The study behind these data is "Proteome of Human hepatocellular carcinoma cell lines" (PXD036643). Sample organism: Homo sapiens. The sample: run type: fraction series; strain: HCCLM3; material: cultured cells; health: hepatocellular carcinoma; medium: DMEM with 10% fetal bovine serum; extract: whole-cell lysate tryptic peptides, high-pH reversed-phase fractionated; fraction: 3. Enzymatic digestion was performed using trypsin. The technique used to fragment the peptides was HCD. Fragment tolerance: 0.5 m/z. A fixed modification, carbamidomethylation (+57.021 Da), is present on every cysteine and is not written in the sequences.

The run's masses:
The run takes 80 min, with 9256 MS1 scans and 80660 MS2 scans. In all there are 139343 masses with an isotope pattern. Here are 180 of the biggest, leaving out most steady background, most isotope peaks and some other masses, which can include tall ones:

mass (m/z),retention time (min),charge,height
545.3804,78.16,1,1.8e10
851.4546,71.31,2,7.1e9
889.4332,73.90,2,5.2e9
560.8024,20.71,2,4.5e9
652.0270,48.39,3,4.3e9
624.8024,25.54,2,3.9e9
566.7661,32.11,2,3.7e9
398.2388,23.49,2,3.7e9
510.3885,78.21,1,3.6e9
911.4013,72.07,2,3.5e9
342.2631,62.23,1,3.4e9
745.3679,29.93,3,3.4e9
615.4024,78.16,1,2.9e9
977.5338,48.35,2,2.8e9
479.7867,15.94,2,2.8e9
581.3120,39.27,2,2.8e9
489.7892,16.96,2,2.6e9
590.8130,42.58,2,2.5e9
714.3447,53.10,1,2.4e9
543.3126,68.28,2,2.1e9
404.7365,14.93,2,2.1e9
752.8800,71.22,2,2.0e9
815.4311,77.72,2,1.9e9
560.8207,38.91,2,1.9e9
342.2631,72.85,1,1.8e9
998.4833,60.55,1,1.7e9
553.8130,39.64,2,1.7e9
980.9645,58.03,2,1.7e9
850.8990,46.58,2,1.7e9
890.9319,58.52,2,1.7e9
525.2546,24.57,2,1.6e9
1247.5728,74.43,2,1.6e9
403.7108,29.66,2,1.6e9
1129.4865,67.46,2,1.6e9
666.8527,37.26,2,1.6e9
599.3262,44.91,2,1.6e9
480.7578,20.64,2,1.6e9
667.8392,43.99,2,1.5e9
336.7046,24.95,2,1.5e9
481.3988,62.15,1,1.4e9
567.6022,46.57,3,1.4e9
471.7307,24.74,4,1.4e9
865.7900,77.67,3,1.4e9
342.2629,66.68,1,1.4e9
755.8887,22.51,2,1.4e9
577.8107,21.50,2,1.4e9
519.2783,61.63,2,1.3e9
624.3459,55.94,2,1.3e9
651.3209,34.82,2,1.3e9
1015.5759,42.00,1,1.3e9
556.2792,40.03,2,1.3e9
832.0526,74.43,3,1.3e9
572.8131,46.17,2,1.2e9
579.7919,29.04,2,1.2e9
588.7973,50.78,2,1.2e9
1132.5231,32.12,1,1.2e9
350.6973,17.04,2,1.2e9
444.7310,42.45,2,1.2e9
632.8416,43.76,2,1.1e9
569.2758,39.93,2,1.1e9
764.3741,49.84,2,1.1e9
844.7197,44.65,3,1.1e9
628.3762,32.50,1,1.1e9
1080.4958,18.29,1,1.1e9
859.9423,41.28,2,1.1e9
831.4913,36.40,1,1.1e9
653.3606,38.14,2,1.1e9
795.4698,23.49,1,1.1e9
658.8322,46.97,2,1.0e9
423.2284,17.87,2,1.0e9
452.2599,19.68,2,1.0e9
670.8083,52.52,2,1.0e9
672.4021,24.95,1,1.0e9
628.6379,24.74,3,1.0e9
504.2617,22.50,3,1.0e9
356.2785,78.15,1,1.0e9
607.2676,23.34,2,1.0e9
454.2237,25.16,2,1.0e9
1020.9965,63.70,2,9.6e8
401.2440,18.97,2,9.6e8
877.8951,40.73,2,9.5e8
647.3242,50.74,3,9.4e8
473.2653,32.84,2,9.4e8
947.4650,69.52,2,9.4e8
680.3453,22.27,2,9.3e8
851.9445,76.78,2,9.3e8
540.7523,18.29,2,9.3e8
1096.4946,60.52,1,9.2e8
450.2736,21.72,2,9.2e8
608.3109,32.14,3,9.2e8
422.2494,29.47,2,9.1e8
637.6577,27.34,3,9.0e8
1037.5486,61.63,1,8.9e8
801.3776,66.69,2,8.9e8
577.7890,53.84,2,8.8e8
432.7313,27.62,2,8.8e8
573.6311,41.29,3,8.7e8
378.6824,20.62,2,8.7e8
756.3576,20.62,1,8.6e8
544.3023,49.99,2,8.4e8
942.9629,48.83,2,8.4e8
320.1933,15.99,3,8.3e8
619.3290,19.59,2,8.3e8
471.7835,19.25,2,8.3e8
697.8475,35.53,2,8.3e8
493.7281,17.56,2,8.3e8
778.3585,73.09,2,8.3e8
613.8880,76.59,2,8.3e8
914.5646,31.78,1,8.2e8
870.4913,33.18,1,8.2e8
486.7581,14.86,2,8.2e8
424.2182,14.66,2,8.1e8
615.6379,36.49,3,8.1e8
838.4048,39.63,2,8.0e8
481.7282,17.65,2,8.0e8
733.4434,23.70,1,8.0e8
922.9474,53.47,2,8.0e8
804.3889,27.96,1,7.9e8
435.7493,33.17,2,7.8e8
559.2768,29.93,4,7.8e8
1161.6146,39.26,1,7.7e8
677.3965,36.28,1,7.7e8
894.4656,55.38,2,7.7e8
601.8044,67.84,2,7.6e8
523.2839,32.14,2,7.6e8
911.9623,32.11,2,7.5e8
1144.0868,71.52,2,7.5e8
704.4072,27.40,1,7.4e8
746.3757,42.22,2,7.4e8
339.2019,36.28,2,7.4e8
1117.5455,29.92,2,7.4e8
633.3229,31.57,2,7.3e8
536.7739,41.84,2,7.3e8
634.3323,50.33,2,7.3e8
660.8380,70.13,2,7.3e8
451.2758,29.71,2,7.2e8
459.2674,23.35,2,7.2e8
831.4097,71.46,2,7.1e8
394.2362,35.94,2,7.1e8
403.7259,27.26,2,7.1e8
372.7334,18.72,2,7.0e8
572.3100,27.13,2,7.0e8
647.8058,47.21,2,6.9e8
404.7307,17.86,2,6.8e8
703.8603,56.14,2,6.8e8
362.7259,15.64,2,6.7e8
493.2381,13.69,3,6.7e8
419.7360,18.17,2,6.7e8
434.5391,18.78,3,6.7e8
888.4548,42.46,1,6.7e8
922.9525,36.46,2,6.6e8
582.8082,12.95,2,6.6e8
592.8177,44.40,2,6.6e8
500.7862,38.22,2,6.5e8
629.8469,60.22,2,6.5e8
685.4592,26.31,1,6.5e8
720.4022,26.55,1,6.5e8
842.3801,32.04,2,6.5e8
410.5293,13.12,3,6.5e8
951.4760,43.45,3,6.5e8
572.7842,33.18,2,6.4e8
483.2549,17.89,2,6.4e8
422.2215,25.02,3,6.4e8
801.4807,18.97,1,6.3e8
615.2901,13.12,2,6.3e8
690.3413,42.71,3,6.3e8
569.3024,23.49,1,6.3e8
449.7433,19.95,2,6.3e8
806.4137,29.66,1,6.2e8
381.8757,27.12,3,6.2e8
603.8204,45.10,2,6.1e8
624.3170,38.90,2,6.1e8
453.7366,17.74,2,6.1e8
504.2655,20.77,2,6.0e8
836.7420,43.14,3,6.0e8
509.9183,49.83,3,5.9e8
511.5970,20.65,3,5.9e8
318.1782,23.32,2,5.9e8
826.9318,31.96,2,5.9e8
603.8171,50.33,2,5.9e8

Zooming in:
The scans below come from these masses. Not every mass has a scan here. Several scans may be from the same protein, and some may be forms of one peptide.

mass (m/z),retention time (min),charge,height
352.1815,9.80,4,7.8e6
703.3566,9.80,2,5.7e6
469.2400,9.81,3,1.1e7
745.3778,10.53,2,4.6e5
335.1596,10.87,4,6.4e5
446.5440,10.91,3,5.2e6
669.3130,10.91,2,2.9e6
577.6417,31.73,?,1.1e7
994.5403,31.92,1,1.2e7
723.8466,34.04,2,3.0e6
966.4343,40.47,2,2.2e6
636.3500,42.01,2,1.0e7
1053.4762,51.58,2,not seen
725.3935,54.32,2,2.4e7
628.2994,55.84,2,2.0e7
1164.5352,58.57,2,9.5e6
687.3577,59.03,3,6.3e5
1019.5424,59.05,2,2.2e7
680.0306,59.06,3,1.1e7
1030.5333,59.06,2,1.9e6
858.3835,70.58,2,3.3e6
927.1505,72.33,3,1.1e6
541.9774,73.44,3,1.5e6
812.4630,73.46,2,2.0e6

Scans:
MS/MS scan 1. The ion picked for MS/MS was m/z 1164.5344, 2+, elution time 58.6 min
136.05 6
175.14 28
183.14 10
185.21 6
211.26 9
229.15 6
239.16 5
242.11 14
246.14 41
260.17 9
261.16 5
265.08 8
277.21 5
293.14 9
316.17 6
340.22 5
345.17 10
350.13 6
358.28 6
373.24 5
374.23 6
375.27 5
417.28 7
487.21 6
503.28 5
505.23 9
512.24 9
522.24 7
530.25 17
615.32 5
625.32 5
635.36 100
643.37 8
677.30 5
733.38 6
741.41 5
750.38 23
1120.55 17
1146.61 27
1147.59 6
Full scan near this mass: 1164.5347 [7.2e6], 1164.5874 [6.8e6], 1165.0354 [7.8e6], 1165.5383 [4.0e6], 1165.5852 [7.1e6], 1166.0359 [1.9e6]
Candidate sequences:
1. EDEIATMECINNGKSIFEAR selected as M+1, probability 0.90
From: 4-trimethylaminobutyraldehyde dehydrogenase (ALDH9A1, P49189)
Annotated peaks: 175.14 [y1], 229.15 [y2-NH3], 246.14 [y2], 358.28 [y3-NH3], 374.23 [b3], 487.21 [b4], 505.23 [y4-NH3], 522.24 [y4], 530.25 [a5], 635.36 [y5]

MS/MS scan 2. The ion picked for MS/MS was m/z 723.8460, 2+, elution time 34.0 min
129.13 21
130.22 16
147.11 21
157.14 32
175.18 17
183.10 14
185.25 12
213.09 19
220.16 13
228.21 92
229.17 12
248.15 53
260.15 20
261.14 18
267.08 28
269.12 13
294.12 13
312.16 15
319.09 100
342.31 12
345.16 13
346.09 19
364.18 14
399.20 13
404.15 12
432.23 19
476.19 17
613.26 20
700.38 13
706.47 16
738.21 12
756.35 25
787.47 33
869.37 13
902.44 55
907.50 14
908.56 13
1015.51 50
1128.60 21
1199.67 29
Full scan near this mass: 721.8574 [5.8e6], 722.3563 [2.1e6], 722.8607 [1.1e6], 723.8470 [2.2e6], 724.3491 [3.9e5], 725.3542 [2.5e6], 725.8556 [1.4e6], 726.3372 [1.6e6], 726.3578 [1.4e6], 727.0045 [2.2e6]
Candidate sequences:
1. SCALLDSSHSELK, probability 0.99
From: Protein PML (PML, P29590)
Annotated peaks: 129.13 [y1-H2O], 147.11 [y1], 220.16 [a2], 248.15 [b2], 260.15 [y2], 319.09 [b3], 404.15 [a4], 432.23 [b4], 476.19 [y4], 613.26 [y5], 700.38 [y6], 787.47 [y7], 902.44 [y8], 1015.51 [y9], 1128.60 [y10], 1199.67 [y11]

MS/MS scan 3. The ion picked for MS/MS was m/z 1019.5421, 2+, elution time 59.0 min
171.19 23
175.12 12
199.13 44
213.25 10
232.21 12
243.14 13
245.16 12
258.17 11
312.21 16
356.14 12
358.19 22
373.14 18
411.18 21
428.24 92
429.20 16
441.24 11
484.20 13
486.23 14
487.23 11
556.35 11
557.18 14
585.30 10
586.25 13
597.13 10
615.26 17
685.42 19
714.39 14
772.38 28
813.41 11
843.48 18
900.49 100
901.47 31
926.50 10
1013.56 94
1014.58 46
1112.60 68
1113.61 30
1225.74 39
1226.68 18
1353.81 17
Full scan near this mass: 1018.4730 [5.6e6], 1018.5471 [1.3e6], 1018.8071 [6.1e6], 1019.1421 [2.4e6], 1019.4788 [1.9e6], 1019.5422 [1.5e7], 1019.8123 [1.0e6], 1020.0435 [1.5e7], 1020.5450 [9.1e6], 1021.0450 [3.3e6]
Candidate sequences:
1. VVIEDEQLVLGASQEPVGR, probability 0.99
From: Twinfilin-2 (TWF2, Q6IBS0)
Annotated peaks: 171.19 [a2], 175.12 [y1], 199.13 [b2], 232.21 [y2], 312.21 [b3], 411.18 [y4-NH3], 428.24 [y4], 429.20 [y4+i], 441.24 [b4], 556.35 [b5], 557.18 [y5 or y11^2], 685.42 [y6 or b6], 772.38 [y7], 813.41 [b7], 843.48 [y8], 900.49 [y9], 901.47 [y9+i], 926.50 [b8], 1013.56 [y10], 1014.58 [y10+i], 1112.60 [y11], 1113.61 [y11+i], 1225.74 [y12], 1226.68 [y12+i], 1353.81 [y13]

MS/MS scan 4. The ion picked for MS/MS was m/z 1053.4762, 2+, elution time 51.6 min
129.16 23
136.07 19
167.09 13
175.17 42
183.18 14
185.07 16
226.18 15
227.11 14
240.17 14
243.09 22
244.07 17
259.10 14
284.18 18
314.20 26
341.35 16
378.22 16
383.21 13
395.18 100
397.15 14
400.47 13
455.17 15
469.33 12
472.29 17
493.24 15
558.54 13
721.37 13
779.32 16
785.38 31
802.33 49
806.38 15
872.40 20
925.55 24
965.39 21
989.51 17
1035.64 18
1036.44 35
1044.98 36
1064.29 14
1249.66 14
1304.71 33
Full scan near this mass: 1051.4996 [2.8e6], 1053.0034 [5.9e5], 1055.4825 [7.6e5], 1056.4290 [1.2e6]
Candidate sequences:
1. RGEENTDYVNASFIDGYR, probability 0.90
From: Receptor-type tyrosine-protein phosphatase alpha (PTPRA, P18433)
Annotated peaks: 129.16 [a1], 136.07 [immonium Y], 175.17 [y1], 378.22 [y3-NH3], 395.18 [y3], 455.17 [b4-NH3], 472.29 [b4], 493.24 [y4-NH3], 785.38 [b7-NH3], 802.33 [b7], 965.39 [b8], 1249.66 [b11], 1304.71 [y11]

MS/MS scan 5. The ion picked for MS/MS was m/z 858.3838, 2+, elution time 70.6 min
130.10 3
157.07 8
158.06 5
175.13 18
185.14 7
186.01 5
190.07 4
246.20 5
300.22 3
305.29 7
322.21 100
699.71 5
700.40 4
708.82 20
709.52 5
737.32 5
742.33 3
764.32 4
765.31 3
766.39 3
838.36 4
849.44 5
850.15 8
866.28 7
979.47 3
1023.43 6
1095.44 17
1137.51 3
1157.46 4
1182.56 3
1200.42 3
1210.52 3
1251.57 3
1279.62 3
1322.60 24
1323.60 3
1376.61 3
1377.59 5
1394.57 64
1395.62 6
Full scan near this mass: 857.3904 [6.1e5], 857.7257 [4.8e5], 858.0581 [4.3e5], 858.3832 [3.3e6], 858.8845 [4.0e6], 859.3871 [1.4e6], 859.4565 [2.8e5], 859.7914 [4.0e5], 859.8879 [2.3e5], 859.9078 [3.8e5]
Candidate sequences: no peptide assigned

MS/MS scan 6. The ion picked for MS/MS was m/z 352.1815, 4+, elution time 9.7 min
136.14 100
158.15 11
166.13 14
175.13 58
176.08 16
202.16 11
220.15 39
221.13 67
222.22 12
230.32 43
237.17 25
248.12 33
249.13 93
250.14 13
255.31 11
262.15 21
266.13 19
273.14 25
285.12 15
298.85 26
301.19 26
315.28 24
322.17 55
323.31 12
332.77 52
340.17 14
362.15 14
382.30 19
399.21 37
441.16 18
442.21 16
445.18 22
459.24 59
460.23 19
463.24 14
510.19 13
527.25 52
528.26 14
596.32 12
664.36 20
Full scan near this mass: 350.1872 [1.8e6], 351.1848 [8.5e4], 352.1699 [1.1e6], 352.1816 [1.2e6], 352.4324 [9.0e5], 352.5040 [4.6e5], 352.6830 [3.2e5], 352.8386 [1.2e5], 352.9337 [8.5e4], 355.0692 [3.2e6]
Candidate sequences:
1. QHITYVHQHSR, probability 0.99
From: DNA replication licensing factor MCM7 (MCM7, P33993)
Annotated peaks: 136.14 [immonium Y], 175.13 [y1], 248.12 [b2-H2O], 262.15 [y2], 266.13 [b2], 322.17 [b5^2], 332.77 [y5^2], 362.15 [b3-NH3], 382.30 [y6^2 or b9^3], 399.21 [y3], 463.24 [b4-NH3], 527.25 [y4], 528.26 [y4+i], 664.36 [y5]

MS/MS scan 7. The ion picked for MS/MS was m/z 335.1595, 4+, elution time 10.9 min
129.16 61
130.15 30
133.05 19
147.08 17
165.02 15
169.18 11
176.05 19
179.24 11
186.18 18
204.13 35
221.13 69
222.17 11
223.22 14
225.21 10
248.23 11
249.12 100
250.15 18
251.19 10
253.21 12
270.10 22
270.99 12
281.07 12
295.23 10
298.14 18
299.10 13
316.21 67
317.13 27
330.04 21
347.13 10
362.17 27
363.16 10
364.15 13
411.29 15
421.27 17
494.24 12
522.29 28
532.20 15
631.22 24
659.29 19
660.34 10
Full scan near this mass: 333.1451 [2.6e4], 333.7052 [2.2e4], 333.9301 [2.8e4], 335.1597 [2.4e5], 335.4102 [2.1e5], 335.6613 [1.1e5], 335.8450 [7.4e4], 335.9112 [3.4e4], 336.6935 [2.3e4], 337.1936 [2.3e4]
Candidate sequences:
1. QHICHIQGCGK, probability 0.99
From: Transcription factor Sp1 (SP1, P08047)
Annotated peaks: 129.16 [y1-H2O], 147.08 [y1], 186.18 [y2-H2O], 204.13 [y2], 249.12 [b2-NH3], 270.10 [b4^2], 347.13 [y3-NH3], 362.17 [b3-NH3], 363.16 [b3-NH3+i], 364.15 [y3], 421.27 [y4], 522.29 [b4-NH3]

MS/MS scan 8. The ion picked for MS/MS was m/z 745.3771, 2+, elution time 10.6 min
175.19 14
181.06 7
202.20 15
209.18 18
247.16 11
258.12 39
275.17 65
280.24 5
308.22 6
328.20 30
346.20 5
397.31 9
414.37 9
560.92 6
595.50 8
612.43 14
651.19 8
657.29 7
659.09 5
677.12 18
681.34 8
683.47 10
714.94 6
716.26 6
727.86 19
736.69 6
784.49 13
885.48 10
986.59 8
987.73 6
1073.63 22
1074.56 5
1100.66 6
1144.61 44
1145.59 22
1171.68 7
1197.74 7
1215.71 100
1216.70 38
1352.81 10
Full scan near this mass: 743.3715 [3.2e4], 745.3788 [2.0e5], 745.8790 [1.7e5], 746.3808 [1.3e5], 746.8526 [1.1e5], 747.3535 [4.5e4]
Candidate sequences:
1. HHAASTTTAPTPAAR, probability 0.99
From: E3 ubiquitin-protein ligase HUWE1 (HUWE1, Q7Z6Z7)
Annotated peaks: 175.19 [y1], 247.16 [a2], 275.17 [b2], 328.20 [b3-H2O], 346.20 [b3], 397.31 [y4-NH3], 414.37 [y4], 595.50 [y6-NH3], 612.43 [y6], 677.12 [y14^2], 683.47 [y7], 736.69 [p-H2O^2], 784.49 [y8], 885.48 [y9], 986.59 [y10], 987.73 [y10+i], 1073.63 [y11], 1074.56 [y11+i], 1144.61 [y12], 1145.59 [y12+i], 1197.74 [y13-H2O], 1215.71 [y13], 1216.70 [y13+i], 1352.81 [y14]

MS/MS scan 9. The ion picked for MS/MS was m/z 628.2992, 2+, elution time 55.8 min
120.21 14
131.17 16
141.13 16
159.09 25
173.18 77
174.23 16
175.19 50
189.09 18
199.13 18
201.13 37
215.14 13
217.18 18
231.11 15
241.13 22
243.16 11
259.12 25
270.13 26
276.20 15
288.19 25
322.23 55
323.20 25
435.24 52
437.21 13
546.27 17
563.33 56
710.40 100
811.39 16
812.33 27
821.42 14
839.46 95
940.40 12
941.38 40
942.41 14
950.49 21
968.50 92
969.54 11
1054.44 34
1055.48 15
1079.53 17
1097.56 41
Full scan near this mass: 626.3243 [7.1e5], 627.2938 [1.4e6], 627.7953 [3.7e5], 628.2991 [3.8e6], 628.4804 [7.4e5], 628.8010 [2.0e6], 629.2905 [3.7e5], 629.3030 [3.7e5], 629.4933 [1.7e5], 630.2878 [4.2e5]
Candidate sequences:
1. ASEEEFQFLR, probability 0.99
From: Protein PML (PML, P29590)
Annotated peaks: 120.21 [immonium F], 131.17 [a2], 141.13 [b2-H2O], 159.09 [b2], 175.19 [y1], 270.13 [b3-H2O], 288.19 [y2 or b3], 435.24 [y3], 546.27 [b5], 563.33 [y4], 710.40 [y5], 821.42 [b7 or y6-H2O], 839.46 [y6], 940.40 [a8], 950.49 [y7-H2O or b8-H2O], 968.50 [y7], 969.54 [y7+i], 1079.53 [y8-H2O], 1097.56 [y8]

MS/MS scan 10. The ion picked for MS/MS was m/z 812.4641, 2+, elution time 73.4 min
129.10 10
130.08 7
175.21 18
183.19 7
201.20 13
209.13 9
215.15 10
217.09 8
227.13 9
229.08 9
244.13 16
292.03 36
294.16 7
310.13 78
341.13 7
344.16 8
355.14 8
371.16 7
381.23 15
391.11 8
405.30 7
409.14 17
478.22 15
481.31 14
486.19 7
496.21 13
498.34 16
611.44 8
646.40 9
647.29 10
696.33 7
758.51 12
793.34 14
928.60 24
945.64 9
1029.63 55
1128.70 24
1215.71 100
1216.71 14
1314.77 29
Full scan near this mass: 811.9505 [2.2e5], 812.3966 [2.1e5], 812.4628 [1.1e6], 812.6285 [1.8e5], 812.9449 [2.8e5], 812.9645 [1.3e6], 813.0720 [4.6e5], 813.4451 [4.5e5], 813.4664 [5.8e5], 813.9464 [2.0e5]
Candidate sequences:
1. GDHVSVTGIFLPILR, probability 0.99
From: DNA replication licensing factor MCM7 (MCM7, P33993)
Annotated peaks: 175.21 [y1], 292.03 [b3-H2O], 310.13 [b3], 381.23 [a4], 391.11 [b4-H2O], 409.14 [b4], 478.22 [b5-H2O], 481.31 [y4-NH3], 496.21 [b5], 498.34 [y4], 611.44 [y5], 696.33 [b7], 758.51 [y6], 928.60 [y8], 1029.63 [y9], 1128.70 [y10], 1215.71 [y11], 1216.71 [y11+i], 1314.77 [y12]

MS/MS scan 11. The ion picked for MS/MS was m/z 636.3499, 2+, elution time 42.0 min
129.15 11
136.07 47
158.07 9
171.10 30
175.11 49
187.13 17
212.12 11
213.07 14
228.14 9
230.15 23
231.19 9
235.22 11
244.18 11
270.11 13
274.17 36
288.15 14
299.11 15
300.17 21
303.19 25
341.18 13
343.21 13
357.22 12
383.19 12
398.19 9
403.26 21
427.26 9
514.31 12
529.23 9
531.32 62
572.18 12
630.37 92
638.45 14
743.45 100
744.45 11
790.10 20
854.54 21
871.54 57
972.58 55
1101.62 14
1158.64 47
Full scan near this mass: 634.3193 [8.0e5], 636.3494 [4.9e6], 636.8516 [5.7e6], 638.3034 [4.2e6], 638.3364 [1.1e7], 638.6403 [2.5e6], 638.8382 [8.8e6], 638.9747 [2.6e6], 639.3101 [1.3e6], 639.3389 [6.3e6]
Candidate sequences:
1. LGETQLVQEVR, probability 0.99
From: Probable RNA-binding protein 19 (RBM19, Q9Y4C8)
Annotated peaks: 158.07 [y1-NH3], 171.10 [b2], 175.11 [y1], 274.17 [y2], 300.17 [b3], 383.19 [b4-H2O], 403.26 [y3], 427.26 [y7-H2O^2], 514.31 [y4-NH3], 529.23 [b5], 531.32 [y4], 630.37 [y5], 743.45 [y6], 744.45 [y6+i], 854.54 [y7-NH3], 871.54 [y7], 972.58 [y8], 1101.62 [y9], 1158.64 [y10]

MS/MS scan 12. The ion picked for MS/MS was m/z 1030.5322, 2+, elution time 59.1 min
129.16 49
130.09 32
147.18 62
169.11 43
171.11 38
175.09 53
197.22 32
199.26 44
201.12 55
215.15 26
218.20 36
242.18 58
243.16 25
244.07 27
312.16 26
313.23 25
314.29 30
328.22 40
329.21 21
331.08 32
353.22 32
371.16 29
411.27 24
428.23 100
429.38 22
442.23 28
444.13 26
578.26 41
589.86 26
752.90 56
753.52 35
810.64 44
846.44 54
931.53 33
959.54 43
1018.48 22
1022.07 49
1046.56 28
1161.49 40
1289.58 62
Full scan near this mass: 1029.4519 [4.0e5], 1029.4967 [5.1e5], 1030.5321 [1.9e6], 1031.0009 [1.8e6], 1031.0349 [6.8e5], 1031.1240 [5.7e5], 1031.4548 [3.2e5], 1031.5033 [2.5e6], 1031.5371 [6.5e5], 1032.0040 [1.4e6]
Candidate sequences:
1. ISKCLEDLGNVLTSTPNAK, probability 0.85
2. anything else, probability 0.15
Annotated peaks: 129.16 [y1-H2O], 147.18 [y1], 201.12 [b2], 218.20 [y2], 312.16 [b3-NH3], 314.29 [y3-H2O], 329.21 [b3], 411.27 [y4-H2O], 846.44 [b7], 931.53 [a8], 959.54 [b8]

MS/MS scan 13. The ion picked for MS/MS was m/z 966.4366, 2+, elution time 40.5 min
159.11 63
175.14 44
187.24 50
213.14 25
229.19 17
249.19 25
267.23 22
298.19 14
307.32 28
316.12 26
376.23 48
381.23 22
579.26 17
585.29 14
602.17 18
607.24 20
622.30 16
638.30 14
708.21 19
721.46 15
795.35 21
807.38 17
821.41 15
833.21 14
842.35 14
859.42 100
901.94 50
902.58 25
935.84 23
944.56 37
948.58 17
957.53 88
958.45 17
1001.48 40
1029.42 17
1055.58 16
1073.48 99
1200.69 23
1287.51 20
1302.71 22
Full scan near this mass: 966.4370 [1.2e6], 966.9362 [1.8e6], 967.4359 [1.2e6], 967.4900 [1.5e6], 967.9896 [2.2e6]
Candidate sequences:
1. SVETLDSPTGSHVEWCK, probability 0.65
2. anything else, probability 0.35
From: Phosphatidylinositol-3-phosphate phosphatase MTMR1 (MTMR1, Q13613), if the peptide is right
Annotated peaks: 159.11 [immonium W], 187.24 [b2], 298.19 [b3-H2O], 307.32 [y2], 316.12 [b3], 622.30 [y4], 721.46 [y5], 902.58 [a9], 957.53 [p-H2O^2], 1200.69 [y10], 1287.51 [y11]

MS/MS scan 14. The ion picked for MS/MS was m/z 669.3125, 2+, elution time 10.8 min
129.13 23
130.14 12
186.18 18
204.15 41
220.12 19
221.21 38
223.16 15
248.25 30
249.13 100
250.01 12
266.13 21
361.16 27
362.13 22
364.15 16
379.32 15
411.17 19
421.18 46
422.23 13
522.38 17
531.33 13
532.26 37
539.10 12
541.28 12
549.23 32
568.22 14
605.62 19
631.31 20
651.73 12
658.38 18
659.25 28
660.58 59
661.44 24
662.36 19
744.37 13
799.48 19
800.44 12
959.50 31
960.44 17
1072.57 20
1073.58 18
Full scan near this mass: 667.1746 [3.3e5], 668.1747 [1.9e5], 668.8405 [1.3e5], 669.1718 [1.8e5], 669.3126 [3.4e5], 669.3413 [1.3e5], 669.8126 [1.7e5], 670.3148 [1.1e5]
The same neutral mass as scan 7, at another charge and at about the same time. The peaks in common include scan 7's y2, y3 and y4.
Candidate sequences:
1. QHICHIQGCGK, probability 0.99
From: Transcription factor Sp1 (SP1, P08047)
Annotated peaks: 129.13 [y1-H2O], 186.18 [y2-H2O], 204.15 [y2], 248.25 [b2-H2O], 249.13 [b2-NH3], 266.13 [b2], 361.16 [b3-H2O], 364.15 [y3], 379.32 [b3], 421.18 [y4], 422.23 [y4+i], 522.38 [b4-NH3], 532.26 [y5-NH3], 549.23 [y5], 658.38 [b5-H2O], 659.25 [b5-NH3], 660.58 [p-H2O^2], 662.36 [y6], 799.48 [y7], 800.44 [y7+i], 959.50 [y8], 960.44 [y8+i], 1072.57 [y9]

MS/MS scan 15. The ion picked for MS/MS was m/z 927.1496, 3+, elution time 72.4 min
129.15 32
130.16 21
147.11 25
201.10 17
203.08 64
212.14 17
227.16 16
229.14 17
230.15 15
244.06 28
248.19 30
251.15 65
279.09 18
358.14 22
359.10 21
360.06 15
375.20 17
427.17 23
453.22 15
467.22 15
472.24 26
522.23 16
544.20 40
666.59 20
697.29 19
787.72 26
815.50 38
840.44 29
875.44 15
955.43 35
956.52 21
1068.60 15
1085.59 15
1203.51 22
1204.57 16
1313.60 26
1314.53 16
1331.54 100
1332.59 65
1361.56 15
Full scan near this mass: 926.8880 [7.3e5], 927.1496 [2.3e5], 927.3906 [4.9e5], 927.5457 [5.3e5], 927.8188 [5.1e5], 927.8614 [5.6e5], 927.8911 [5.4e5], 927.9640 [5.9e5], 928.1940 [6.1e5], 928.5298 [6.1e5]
Candidate sequences:
1. HSLDLSSPNMANTVNAALKPLETLSR, probability 0.50
2. anything else, probability 0.50
From: E3 ubiquitin-protein ligase HUWE1 (HUWE1, Q7Z6Z7), if the peptide is right
Annotated peaks: 227.16 [b4^2], 244.06 [y2-H2O], 358.14 [y3-NH3], 375.20 [y3], 453.22 [b4], 472.24 [y8^2], 815.50 [y7], 840.44 [b24^3 or y16-H2O^2], 1203.51 [b23^2]

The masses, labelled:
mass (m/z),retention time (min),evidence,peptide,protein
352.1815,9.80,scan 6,QHITYVHQHSR,MCM7
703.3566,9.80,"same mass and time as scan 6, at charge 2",QHITYVHQHSR,MCM7
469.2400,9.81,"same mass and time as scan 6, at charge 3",QHITYVHQHSR,MCM7
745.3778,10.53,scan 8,HHAASTTTAPTPAAR,HUWE1
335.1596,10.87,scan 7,QHICHIQGCGK,SP1
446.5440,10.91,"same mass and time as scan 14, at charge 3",QHICHIQGCGK,SP1
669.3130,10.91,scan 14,QHICHIQGCGK,SP1
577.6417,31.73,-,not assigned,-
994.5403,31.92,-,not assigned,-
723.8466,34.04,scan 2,SCALLDSSHSELK,PML
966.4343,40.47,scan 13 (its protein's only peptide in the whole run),SVETLDSPTGSHVEWCK (uncertain),"MTMR1, if the peptide is right (rests on one peptide)"
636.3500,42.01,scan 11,LGETQLVQEVR,RBM19
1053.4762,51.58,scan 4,RGEENTDYVNASFIDGYR,PTPRA
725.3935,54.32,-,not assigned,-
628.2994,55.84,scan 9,ASEEEFQFLR,PML
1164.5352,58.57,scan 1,EDEIATMECINNGKSIFEAR selected as M+1,ALDH9A1
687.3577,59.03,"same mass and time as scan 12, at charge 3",ISKCLEDLGNVLTSTPNAK,-
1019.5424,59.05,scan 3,VVIEDEQLVLGASQEPVGR,TWF2
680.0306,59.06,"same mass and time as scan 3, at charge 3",VVIEDEQLVLGASQEPVGR,TWF2
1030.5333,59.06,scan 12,ISKCLEDLGNVLTSTPNAK,-
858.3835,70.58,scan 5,not assigned,-
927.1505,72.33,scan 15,HSLDLSSPNMANTVNAALKPLETLSR (uncertain),"HUWE1, if the peptide is right"
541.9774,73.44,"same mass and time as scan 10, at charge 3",GDHVSVTGIFLPILR,MCM7
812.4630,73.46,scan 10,GDHVSVTGIFLPILR,MCM7

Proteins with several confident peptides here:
- Scans 2 and 9: 2 peptides of Protein PML (PML, P29590). These scans cover residues 47-56 and 214-226 of its 882 residues.
- Scans 6 and 10: 2 peptides of DNA replication licensing factor MCM7 (MCM7, P33993). These scans cover residues 268-282 and 535-545 of its 719 residues.